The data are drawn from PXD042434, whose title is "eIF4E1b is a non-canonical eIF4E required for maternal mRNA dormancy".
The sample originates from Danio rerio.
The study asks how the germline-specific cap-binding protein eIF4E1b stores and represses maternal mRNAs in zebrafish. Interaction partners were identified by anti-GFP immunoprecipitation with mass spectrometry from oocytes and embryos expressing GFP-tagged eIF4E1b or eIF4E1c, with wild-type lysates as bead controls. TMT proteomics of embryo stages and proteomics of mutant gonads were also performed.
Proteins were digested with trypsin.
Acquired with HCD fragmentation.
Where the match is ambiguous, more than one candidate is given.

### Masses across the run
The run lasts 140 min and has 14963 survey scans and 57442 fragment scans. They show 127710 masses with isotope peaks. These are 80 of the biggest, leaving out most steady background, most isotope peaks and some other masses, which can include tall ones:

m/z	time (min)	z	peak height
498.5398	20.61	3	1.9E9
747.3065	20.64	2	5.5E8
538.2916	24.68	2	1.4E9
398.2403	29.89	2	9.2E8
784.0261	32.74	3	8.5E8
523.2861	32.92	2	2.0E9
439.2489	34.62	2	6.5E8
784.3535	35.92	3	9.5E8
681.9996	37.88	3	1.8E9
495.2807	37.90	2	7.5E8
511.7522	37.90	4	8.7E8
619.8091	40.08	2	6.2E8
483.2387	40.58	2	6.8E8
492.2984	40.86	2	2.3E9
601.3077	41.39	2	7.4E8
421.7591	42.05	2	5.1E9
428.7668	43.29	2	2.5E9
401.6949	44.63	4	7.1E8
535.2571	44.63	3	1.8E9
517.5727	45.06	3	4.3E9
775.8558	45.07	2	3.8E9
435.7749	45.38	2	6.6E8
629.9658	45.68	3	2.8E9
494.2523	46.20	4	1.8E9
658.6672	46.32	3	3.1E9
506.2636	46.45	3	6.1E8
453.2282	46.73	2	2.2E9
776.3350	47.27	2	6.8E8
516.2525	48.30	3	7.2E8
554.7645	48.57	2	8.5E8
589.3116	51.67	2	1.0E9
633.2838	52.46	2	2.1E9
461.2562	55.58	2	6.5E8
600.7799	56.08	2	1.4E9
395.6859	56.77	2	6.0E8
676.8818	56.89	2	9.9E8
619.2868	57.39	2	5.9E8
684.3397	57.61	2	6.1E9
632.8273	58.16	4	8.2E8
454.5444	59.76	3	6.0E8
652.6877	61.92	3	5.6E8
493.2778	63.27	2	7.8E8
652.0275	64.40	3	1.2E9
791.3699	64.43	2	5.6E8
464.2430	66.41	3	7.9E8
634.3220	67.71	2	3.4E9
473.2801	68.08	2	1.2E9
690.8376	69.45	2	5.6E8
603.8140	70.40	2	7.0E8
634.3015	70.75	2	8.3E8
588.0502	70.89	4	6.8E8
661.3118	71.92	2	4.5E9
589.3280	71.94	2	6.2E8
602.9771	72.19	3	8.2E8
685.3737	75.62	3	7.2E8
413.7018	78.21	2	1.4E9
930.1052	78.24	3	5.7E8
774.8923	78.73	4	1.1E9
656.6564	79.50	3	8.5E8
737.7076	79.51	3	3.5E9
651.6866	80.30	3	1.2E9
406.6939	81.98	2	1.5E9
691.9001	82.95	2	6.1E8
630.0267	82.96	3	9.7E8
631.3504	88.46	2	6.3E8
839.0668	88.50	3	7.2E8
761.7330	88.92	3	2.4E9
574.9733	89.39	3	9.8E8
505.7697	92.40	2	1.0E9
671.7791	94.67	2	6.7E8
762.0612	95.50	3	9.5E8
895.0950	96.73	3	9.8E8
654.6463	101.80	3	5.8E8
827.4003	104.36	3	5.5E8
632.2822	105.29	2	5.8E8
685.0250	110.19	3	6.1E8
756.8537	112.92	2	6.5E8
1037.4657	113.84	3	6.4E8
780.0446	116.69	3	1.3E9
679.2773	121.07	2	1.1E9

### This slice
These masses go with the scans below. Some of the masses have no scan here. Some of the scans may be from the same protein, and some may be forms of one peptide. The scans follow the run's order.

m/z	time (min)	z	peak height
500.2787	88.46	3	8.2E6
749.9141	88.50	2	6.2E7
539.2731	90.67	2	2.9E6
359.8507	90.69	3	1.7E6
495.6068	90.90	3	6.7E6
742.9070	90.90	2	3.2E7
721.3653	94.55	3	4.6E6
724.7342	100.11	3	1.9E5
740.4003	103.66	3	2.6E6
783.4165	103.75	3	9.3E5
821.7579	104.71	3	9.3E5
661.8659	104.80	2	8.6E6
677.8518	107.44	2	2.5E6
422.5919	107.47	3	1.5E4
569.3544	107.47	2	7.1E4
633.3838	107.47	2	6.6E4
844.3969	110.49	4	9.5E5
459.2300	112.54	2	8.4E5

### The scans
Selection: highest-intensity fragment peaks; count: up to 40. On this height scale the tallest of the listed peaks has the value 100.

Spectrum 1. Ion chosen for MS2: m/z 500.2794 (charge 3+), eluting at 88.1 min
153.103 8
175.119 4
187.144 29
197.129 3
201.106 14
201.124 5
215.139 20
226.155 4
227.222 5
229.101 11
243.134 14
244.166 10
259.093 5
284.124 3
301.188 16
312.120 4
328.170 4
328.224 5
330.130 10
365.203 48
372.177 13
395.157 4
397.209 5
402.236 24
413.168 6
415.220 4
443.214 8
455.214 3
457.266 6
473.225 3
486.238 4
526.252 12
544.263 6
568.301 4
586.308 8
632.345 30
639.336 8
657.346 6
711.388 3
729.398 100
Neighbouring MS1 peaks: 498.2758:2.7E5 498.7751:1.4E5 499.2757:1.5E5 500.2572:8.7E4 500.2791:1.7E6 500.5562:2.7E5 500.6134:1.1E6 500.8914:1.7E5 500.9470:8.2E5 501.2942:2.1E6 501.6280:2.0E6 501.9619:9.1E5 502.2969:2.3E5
Proposed sequence: TIIEEAIPMVTGPK (confidence 99%)
Protein: a variant or close relative of Vitellogenin 1 (vtg1, Q1LWN2)
Fragment assignments: 729.398: y7, 365.203: y7^2+, 632.345: y6, 187.144: a2, 402.236: y4, 215.139: b2, 301.188: y3, 243.134: internal IE, 201.106: internal PM-28, 372.177: internal IEE, 229.101: internal PM, 244.166: y2, 330.130: internal EEA, 443.214: internal IEEA, 586.308: b5, 639.336: b6-18, 457.266: b4, 657.346: b6, 201.124: internal VT, 259.093: internal EE, 328.224: b3, 486.238: internal PMVTG, 312.120: internal EEA-18, 328.170: internal PMV, 568.301: b5-18, 226.155: y2-18, 197.129: b2-18, 711.388: y7-18

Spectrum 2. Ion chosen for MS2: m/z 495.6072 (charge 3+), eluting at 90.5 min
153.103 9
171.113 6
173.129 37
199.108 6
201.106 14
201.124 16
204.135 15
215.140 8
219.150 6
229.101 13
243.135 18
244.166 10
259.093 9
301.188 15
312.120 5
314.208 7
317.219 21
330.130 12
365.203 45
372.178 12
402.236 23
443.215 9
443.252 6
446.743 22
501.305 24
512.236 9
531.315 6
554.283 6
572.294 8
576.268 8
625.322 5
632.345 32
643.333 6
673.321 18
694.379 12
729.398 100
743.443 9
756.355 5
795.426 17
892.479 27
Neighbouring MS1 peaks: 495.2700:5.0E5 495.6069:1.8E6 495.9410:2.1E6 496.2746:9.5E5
Proposed sequence: SIIEEAIPMVTGPK (confidence 99%)
Protein: a variant or close relative of Vitellogenin 1 (vtg1, Q1LWN2)
Fragment assignments: 729.398: y7, 365.203: y7^2+, 173.129: a2, 632.345: y6, 501.305: y5, 402.236: y4, 243.135: internal IE, 201.124: b2, 301.188: y3, 201.106: internal PM-28, 229.101: internal PM, 372.178: internal IEE, 330.130: internal EEA, 244.166: y2, 259.093: internal EE, 443.215: internal IEEA, 572.294: b5, 215.140: internal IE-28, 314.208: b3, 443.252: b4, 643.333: b6, 554.283: b5-18, 312.120: internal EEA-18, 625.322: b6-18

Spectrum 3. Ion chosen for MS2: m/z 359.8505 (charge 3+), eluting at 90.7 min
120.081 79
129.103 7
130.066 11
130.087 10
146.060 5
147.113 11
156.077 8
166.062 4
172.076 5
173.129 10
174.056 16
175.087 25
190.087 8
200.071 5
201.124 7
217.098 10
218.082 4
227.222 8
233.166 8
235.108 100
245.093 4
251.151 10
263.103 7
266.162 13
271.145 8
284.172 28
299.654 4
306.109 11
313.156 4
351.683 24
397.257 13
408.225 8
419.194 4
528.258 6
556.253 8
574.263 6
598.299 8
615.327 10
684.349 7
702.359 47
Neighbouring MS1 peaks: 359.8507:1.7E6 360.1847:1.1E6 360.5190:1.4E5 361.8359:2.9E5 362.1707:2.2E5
Proposed sequence: DFLSW(diox)IHK (confidence 90%)
Protein: a variant or close relative of Vitellogenin 1 (vtg1, Q1LWN2)
Fragment assignments: 235.108: a2, 120.081: immonium F, 702.359: y5, 284.172: y2, 351.683: y5^2+, 266.162: y2-18, 397.257: y3, 147.113: y1, 306.109: internal SW(diox), 251.151: internal IH, 173.129: internal LS-28, 615.327: y4, 130.087: y1-17, 408.225: y6^2+, 556.253: internal SW(diox)IH, 598.299: y4-17, 684.349: y5-18, 129.103: y1-18, 263.103: b2, 201.124: internal LS, 419.194: internal LSW(diox), 299.654: y4-17^2+, 245.093: b2-18

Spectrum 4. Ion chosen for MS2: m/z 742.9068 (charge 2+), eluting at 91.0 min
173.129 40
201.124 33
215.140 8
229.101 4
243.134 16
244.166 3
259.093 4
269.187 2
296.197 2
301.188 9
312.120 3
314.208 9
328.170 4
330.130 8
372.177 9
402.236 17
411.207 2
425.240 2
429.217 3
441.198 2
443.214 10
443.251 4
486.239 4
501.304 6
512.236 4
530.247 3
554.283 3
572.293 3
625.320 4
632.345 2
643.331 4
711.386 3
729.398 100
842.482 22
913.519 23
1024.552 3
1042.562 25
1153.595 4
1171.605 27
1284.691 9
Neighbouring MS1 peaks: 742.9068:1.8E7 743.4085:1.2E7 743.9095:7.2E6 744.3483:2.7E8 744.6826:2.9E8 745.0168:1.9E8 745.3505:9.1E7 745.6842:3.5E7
Same neutral mass as scan 2, in a different charge state. The peaks in common include scan 2's b5, b6, y2, y3, y4, y5, y6 and y7.
Proposed sequence: SIIEEAIPMVTGPK (confidence 99%)
Protein: a variant or close relative of Vitellogenin 1 (vtg1, Q1LWN2)
Fragment assignments: 729.398: y7, 173.129: a2, 201.124: b2, 1171.605: y11, 1042.562: y10, 913.519: y9, 842.482: y8, 402.236: y4, 243.134: internal IE, 443.214: internal IEEA, 314.208: b3, 301.188: y3, 1284.691: y12, 372.177: internal IEE, 215.140: internal IE-28, 330.130: internal EEA, 501.304: y5, 229.101: internal PM, 443.251: b4, 328.170: internal PMV, 259.093: internal EE, 1153.595: y11-18, 625.320: b6-18, 486.239: internal PMVTG, 643.331: b6, 711.386: y7-18, 244.166: y2, 429.217: internal PMVT, 572.293: b5, 554.283: b5-18, 312.120: internal EEA-18, 1024.552: y10-18, 632.345: y6, 296.197: b3-18, 425.240: b4-18

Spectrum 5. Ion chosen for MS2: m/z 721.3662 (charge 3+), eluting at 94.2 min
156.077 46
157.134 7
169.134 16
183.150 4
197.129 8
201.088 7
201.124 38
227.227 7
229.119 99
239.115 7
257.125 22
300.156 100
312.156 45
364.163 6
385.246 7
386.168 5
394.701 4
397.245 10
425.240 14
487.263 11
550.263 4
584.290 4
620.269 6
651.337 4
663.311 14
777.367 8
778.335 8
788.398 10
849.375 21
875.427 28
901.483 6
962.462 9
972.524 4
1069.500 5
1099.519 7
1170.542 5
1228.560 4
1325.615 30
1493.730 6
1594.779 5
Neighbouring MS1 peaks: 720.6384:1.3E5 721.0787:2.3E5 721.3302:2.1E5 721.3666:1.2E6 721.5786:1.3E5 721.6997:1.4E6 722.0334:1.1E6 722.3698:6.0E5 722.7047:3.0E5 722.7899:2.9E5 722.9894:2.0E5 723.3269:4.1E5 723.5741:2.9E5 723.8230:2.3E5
Proposed sequence: VEALPVDLPEHIASASFETH (confidence 99%)
Protein: a variant or close relative of Vitellogenin 1 (vtg1, Q1LWN2)
Fragment assignments: 300.156: b3, 229.119: b2, 156.077: y1, 312.156: internal PVD, 201.124: a2, 1325.615: y12, 875.427: y16^2+, 257.125: y2, 849.375: y8, 169.134: internal PV-28, 425.240: internal LPVD, 663.311: y12^2+, 962.462: y9, 197.129: internal PV, 778.335: y7, 777.367: y14^2+, 239.115: y2-18, 1099.519: y10, 201.088: internal EA, 620.269: y5, 364.163: internal PEH, 386.168: y3, 651.337: internal PVDLPE, 550.263: y10^2+, 1228.560: y11

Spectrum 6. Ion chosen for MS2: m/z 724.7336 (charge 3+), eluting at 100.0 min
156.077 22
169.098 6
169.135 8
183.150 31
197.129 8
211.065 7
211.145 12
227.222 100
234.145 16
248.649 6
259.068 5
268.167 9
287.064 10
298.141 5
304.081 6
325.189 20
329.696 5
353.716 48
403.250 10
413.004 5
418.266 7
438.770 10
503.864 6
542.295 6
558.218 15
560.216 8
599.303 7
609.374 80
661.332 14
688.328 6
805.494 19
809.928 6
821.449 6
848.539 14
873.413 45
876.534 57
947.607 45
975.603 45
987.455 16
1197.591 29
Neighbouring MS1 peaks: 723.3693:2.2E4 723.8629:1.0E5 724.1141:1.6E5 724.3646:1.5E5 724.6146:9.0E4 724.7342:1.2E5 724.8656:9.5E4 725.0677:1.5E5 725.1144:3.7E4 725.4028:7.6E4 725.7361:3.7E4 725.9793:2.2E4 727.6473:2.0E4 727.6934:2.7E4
Proposed sequence: REIPLPVAVPINPDGTFSIH (confidence 99%)
Protein: a variant or close relative of Vitellogenin 1 (vtg1, Q1LWN2)
Fragment assignments: 609.374: b5, 876.534: b8, 353.716: b6^2+, 947.607: a9, 873.413: y8, 975.603: b9, 183.150: internal IP-28, 1197.591: y11, 156.077: y1, 325.189: internal PIN, 805.494: b7, 987.455: y9, 661.332: y6, 848.539: a8, 211.145: internal IP, 438.770: b8^2+, 403.250: b7^2+, 268.167: internal PVA, 197.129: internal PV, 169.135: internal PV-28, 599.303: y11^2+, 248.649: b4^2+

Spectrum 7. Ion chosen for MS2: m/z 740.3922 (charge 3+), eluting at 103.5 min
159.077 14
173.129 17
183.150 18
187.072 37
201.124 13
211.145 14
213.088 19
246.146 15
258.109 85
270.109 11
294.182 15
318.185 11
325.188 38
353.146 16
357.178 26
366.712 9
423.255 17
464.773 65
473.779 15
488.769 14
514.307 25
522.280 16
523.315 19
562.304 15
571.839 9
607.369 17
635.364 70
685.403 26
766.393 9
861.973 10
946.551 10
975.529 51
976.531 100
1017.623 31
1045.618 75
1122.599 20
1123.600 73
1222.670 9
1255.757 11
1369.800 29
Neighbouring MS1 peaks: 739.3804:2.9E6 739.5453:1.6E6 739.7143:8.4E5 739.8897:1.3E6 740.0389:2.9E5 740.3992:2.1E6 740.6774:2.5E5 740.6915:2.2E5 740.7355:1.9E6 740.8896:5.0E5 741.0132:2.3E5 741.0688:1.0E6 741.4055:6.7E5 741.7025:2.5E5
Proposed sequence: RDIHLPITVPINPDGTFSIN (confidence 90%)
Protein: a variant or close relative of Vitellogenin 1 (vtg1, Q1LWN2)
Fragment assignments: 1045.618: b9, 635.364: b5, 464.773: b8-18^2+, 325.188: internal PIN, 1017.623: a9, 1369.800: b12, 685.403: b12^2+, 514.307: b9-18^2+, 523.315: b9^2+, 607.369: a5, 423.255: b7^2+, 522.280: b4, 473.779: b8^2+, 246.146: y2, 318.185: b5^2+, 1255.757: b11, 270.109: internal PDG, 946.551: b8, 861.973: b16-17^2+, 571.839: b10^2+, 366.712: b6^2+

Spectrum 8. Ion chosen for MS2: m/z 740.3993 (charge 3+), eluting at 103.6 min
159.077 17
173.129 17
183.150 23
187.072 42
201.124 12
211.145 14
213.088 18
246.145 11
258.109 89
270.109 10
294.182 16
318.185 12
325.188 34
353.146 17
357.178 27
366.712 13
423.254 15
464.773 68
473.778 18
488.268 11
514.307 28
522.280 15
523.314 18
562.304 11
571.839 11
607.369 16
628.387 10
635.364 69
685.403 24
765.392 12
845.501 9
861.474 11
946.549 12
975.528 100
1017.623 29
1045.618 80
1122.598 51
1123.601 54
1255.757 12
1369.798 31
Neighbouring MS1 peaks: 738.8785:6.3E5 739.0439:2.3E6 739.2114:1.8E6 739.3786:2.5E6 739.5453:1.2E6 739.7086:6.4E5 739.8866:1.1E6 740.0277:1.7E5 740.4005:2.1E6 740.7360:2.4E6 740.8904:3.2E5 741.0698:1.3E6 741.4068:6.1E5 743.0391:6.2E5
The same precursor as scan 7 and at about the same time. The peaks in common include that scan's b8^2+, b9, b9^2+, b10^2+, b11, b12, b12^2+ and y2.
Proposed sequence: RDIHLPITVPINPDGTFSIN (confidence 99%)
Protein: a variant or close relative of Vitellogenin 1 (vtg1, Q1LWN2)
Fragment assignments: 1045.618: b9, 635.364: b5, 464.773: b8-18^2+, 325.188: internal PIN, 1369.798: b12, 1017.623: a9, 514.307: b9-18^2+, 685.403: b12^2+, 183.150: internal LP-28, 523.314: b9^2+, 473.778: b8^2+, 213.088: internal PD, 159.077: internal GT, 173.129: internal TV-28, 607.369: a5, 522.280: b4, 423.254: b7^2+, 211.145: internal LP, 366.712: b6^2+, 201.124: internal TV, 1255.757: b11, 318.185: b5^2+, 946.549: b8, 861.474: b16-18^2+, 246.145: y2, 571.839: b10^2+, 628.387: b11^2+, 270.109: internal PDG, 845.501: b7

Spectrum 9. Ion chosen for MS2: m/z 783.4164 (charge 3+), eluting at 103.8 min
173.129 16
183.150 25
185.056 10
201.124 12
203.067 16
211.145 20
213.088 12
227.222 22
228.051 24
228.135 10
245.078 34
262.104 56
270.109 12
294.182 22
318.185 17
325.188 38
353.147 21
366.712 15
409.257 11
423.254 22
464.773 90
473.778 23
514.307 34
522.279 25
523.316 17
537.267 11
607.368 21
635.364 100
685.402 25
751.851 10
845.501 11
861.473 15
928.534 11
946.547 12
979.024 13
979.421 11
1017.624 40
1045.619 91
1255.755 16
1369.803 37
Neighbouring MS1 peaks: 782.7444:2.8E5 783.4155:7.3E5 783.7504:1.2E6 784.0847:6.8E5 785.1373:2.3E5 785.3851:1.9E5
Against scan 8, the neutral mass is about 129.05 Da heavier. Recurring here: that scan's b7^2+, b8, b8^2+, b9, b9^2+, b11, b12 and b12^2+.
Proposed sequence: RDIHLPITVPINPDGTFSINE (confidence 90%)
Protein: a variant or close relative of Vitellogenin 1 (vtg1, Q1LWN2)
Fragment assignments: 635.364: b5, 1045.619: b9, 464.773: b8-18^2+, 262.104: y2, 1017.624: a9, 325.188: internal PIN, 1369.803: b12, 245.078: y2-17, 514.307: b9-18^2+, 685.402: b12^2+, 183.150: internal LP-28, 522.279: b4, 473.778: b8^2+, 423.254: b7^2+, 607.368: a5, 211.145: internal LP, 523.316: b9^2+, 318.185: b5^2+, 173.129: internal TV-28, 1255.755: b11, 366.712: b6^2+, 861.473: b16-18^2+, 979.024: b18-17^2+, 201.124: internal TV, 270.109: internal PDG, 213.088: internal PD, 946.547: b8, 845.501: b7, 537.267: internal PINPD, 928.534: b8-18, 228.135: internal IN

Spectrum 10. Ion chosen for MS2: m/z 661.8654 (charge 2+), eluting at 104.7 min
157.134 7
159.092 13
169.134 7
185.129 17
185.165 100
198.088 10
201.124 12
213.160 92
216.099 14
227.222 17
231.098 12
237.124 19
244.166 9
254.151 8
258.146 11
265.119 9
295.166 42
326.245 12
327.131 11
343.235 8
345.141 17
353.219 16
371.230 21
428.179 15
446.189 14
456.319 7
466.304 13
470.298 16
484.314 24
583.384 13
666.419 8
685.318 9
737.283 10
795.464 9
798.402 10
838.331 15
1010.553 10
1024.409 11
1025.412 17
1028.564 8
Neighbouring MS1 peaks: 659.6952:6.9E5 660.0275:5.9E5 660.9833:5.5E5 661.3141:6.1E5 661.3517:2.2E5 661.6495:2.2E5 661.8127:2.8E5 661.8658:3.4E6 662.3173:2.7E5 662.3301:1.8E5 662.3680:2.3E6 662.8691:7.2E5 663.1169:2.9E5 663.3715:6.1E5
Proposed sequence: VLLSAVTENTYL (confidence 90%)
Protein: a variant or close relative of Vitellogenin 1 (vtg1, Q1LWN2)
Fragment assignments: 185.165: a2, 213.160: b2, 295.166: y2, 484.314: b5, 371.230: internal LSAV, 237.124: internal TY-28, 345.141: internal TEN, 446.189: internal TENT, 216.099: internal NT, 583.384: b6, 466.304: b5-18, 231.098: internal TE, 326.245: b3, 201.124: internal LS, 258.146: internal SAV, 327.131: internal TEN-18, 198.088: internal NT-18, 1010.553: b10-18, 795.464: b8-18, 265.119: internal TY, 666.419: b7-18, 1028.564: b10, 456.319: a5

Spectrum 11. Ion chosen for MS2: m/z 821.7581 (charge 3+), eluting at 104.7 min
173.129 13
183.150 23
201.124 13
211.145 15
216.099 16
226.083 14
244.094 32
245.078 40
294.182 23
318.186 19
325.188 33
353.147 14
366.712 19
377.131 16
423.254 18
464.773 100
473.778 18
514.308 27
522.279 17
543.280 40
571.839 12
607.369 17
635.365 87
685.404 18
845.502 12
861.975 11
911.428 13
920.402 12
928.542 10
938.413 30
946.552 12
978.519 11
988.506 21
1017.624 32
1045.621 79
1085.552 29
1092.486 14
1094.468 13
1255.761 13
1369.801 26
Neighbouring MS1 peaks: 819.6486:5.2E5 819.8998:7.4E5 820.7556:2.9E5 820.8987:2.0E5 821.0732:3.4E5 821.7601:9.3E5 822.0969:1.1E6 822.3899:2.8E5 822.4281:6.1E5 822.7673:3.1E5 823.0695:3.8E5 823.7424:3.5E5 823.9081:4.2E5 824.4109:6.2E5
Relative to scan 9, this peptide measures about 115.03 Da heavier. Shared peaks include scan 9's b7, b7^2+, b8, b8^2+, b9, b11, b12 and b12^2+. Shifted by that mass: scan 9's y2 to 377.131 (y3 here).
Proposed sequence: RDIHLPITVPINPDGTFSINED (confidence 90%)
Protein: a variant or close relative of Vitellogenin 1 (vtg1, Q1LWN2)
Fragment assignments: 464.773: b8-18^2+, 635.365: b5, 1045.621: b9, 245.078: y2-18, 325.188: internal PIN, 244.094: internal NE, 1017.624: a9, 514.308: b9-18^2+, 1369.801: b12, 183.150: internal LP-28, 366.712: b6^2+, 318.186: b5^2+, 473.778: b8^2+, 685.404: b12^2+, 423.254: b7^2+, 522.279: b4, 607.369: a5, 377.131: y3, 216.099: internal NE-28, 211.145: internal LP, 226.083: internal NE-18, 1094.468: y10, 173.129: internal TV-28, 1255.761: b11, 201.124: internal TV, 946.552: b8, 845.502: b7, 571.839: b10^2+, 978.519: b18-18^2+, 928.542: b8-18

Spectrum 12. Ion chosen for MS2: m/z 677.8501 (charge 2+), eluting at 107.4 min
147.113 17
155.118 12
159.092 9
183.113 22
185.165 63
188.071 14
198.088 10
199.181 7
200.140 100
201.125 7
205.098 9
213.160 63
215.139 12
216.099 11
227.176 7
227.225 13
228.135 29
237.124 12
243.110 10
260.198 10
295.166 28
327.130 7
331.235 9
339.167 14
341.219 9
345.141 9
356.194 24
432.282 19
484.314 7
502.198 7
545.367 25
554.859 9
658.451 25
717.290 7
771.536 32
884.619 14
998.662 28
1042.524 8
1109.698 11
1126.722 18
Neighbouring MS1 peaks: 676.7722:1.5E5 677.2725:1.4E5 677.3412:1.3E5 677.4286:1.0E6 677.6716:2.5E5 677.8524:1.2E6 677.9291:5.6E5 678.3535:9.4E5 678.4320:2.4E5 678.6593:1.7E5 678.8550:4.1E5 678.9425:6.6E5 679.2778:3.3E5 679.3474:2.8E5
Proposed sequence: VLLSAMTENTYL (confidence 75%)
Protein: a variant or close relative of Vitellogenin 1 (vtg1, Q1LWN2), if the peptide is right
Fragment assignments: 185.165: a2, 213.160: b2, 295.166: y2, 345.141: internal TEN, 1042.524: b10-18, 484.314: b5, 327.130: internal TEN-18

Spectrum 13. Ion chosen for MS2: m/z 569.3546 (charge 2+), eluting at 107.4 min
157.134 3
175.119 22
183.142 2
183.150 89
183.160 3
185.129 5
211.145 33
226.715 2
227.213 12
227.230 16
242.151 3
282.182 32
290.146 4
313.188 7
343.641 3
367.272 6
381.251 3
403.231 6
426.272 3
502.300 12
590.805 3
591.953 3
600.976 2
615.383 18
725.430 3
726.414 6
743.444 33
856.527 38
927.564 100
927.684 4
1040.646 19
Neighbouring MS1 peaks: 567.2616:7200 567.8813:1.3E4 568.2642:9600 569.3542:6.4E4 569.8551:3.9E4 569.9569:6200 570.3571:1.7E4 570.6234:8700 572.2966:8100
Proposed sequence: PIALQLVLDR (confidence 99%)
Protein: a variant or close relative of Vitellogenin 1 (vtg1, Q1LWN2)
Fragment assignments: 927.564: y8, 183.150: a2, 856.527: y7, 743.444: y6, 211.145: b2, 282.182: b3, 175.119: y1, 1040.646: y9, 615.383: y5, 502.300: y4, 313.188: internal ALQ, 726.414: y6-17, 403.231: y3, 185.129: internal IA, 290.146: y2, 426.272: internal IALQ, 157.134: internal IA-28, 242.151: internal LQ, 725.430: y6-18

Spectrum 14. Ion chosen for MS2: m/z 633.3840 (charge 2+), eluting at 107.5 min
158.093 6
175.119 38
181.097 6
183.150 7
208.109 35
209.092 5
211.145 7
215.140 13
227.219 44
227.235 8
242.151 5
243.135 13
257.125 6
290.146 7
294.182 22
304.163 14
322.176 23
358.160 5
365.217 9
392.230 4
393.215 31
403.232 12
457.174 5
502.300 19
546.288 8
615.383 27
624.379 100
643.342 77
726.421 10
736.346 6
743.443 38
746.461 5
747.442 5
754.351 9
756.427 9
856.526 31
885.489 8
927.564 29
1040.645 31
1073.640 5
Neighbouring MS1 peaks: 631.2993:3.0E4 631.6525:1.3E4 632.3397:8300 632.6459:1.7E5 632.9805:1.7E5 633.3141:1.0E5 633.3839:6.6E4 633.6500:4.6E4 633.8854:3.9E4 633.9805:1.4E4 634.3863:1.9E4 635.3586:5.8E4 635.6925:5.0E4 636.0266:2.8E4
Relative to scan 13, the neutral mass is about 128.06 Da heavier. The two peak together, so the shorter may have broken off the longer in the ion source. Shared peaks include that scan's y2, y3, y4, y5, y6, y7, y8 and y9.
Proposed sequence: QPIALQLVLDR (confidence 99%)
Protein: a variant or close relative of Vitellogenin 1 (vtg1, Q1LWN2)
Fragment assignments: 624.379: parent-18^2+, 743.443: y6, 175.119: y1, 208.109: b2-18, 393.215: b4-17, 1040.645: y9, 856.526: y7, 927.564: y8, 615.383: y5, 322.176: b3-17, 502.300: y4, 403.232: y3, 726.421: y6-17, 290.146: y2, 211.145: internal PI, 183.150: internal PI-28, 158.093: y1-17, 746.461: b7-18, 1073.640: b10-18, 747.442: b7-17, 242.151: internal LQ, 209.092: b2-17, 392.230: b4-18

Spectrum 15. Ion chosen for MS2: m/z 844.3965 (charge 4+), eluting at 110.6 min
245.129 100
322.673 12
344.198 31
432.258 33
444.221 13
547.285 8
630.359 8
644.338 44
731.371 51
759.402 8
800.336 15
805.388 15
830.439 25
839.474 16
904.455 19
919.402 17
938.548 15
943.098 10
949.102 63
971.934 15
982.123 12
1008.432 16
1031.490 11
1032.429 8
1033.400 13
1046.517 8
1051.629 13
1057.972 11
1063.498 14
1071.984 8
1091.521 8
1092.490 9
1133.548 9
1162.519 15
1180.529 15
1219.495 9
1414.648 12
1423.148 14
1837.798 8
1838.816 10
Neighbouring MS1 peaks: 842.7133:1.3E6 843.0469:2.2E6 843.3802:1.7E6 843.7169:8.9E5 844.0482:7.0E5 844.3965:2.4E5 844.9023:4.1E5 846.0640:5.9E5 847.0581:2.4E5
Proposed sequence: SVPFVPELSLQNSQASYAGDLSSEVSPDASVR with a calcium ion in place of two protons (+37.947 Da); the site is not settled (confidence 40%)
Protein: a variant or close relative of Vitellogenin 1 (vtg1, Q1LWN2), if the peptide is right
Fragment assignments: 731.371: y7, 644.338: y6, 432.258: y4, 344.198: y3-17, 830.439: y8, 1423.148: y27^2+, 322.673: y6^2+, 1133.548: y11, 1046.517: y10, 547.285: y5

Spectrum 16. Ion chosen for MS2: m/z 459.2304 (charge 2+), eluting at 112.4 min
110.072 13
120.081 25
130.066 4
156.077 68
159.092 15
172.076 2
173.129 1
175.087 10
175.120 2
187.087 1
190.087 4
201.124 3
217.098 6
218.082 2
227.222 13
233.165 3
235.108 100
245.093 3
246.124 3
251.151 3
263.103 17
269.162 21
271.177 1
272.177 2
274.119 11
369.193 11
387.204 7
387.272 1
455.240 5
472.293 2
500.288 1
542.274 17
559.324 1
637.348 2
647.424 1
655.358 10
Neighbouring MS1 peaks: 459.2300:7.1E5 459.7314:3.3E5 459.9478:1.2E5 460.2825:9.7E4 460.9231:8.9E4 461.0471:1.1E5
Compared with scan 3, this peptide measures about 160.08 Da lighter. The peaks in common include scan 3's b2. Moved by the same mass: that scan's y4 to 455.240 (y3 here), y5 to 542.274 (y4 here).
Proposed sequence: DFLSWIH (confidence 99%)
Protein: a variant or close relative of Vitellogenin 1 (vtg1, Q1LWN2)
Fragment assignments: 235.108: a2, 156.077: y1, 120.081: immonium F, 269.162: y2, 263.103: b2, 542.274: y4, 159.092: immonium W, 110.072: immonium H, 274.119: internal SW, 369.193: internal LSW-18, 655.358: y5, 387.204: internal LSW, 455.240: y3, 246.124: internal SW-28, 245.093: b2-18, 201.124: internal LS, 251.151: y2-18, 637.348: y5-18, 173.129: internal LS-28, 500.288: internal LSWI

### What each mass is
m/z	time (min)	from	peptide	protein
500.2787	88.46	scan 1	TIIEEAIPMVTGPK	a variant or close relative of vtg1
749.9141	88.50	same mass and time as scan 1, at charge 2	TIIEEAIPMVTGPK	a variant or close relative of vtg1
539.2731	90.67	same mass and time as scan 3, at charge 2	DFLSW(diox)IHK	a variant or close relative of vtg1
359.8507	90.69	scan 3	DFLSW(diox)IHK	a variant or close relative of vtg1
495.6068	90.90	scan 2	SIIEEAIPMVTGPK	a variant or close relative of vtg1
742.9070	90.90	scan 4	SIIEEAIPMVTGPK	a variant or close relative of vtg1
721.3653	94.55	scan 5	VEALPVDLPEHIASASFETH	a variant or close relative of vtg1
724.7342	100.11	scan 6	REIPLPVAVPINPDGTFSIH	a variant or close relative of vtg1
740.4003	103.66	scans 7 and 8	RDIHLPITVPINPDGTFSIN	a variant or close relative of vtg1
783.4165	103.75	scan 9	RDIHLPITVPINPDGTFSINE	a variant or close relative of vtg1
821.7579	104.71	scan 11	RDIHLPITVPINPDGTFSINED	a variant or close relative of vtg1
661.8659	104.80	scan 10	VLLSAVTENTYL	a variant or close relative of vtg1
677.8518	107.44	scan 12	VLLSAMTENTYL (uncertain)	a variant or close relative of vtg1, if the peptide is right
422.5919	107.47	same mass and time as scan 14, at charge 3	QPIALQLVLDR	a variant or close relative of vtg1
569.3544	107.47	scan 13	PIALQLVLDR	a variant or close relative of vtg1
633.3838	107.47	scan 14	QPIALQLVLDR	a variant or close relative of vtg1
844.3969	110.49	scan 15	SVPFVPELSLQNSQASYAGDLSSEVSPDASVR and a calcium ion in place of two protons (+37.947 Da), position not fixed by the fragments (only a guess)	a variant or close relative of vtg1, if the peptide is right
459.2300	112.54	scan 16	DFLSWIH	a variant or close relative of vtg1

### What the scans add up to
- Scans 1, 2, 3, 4, 5, 6, 7, 8, 9, 10, 11, 13, 14 and 16: 12 peptides of Vitellogenin 1 (vtg1, Q1LWN2) or of its close relatives. Scans 12 and 15 may belong here too.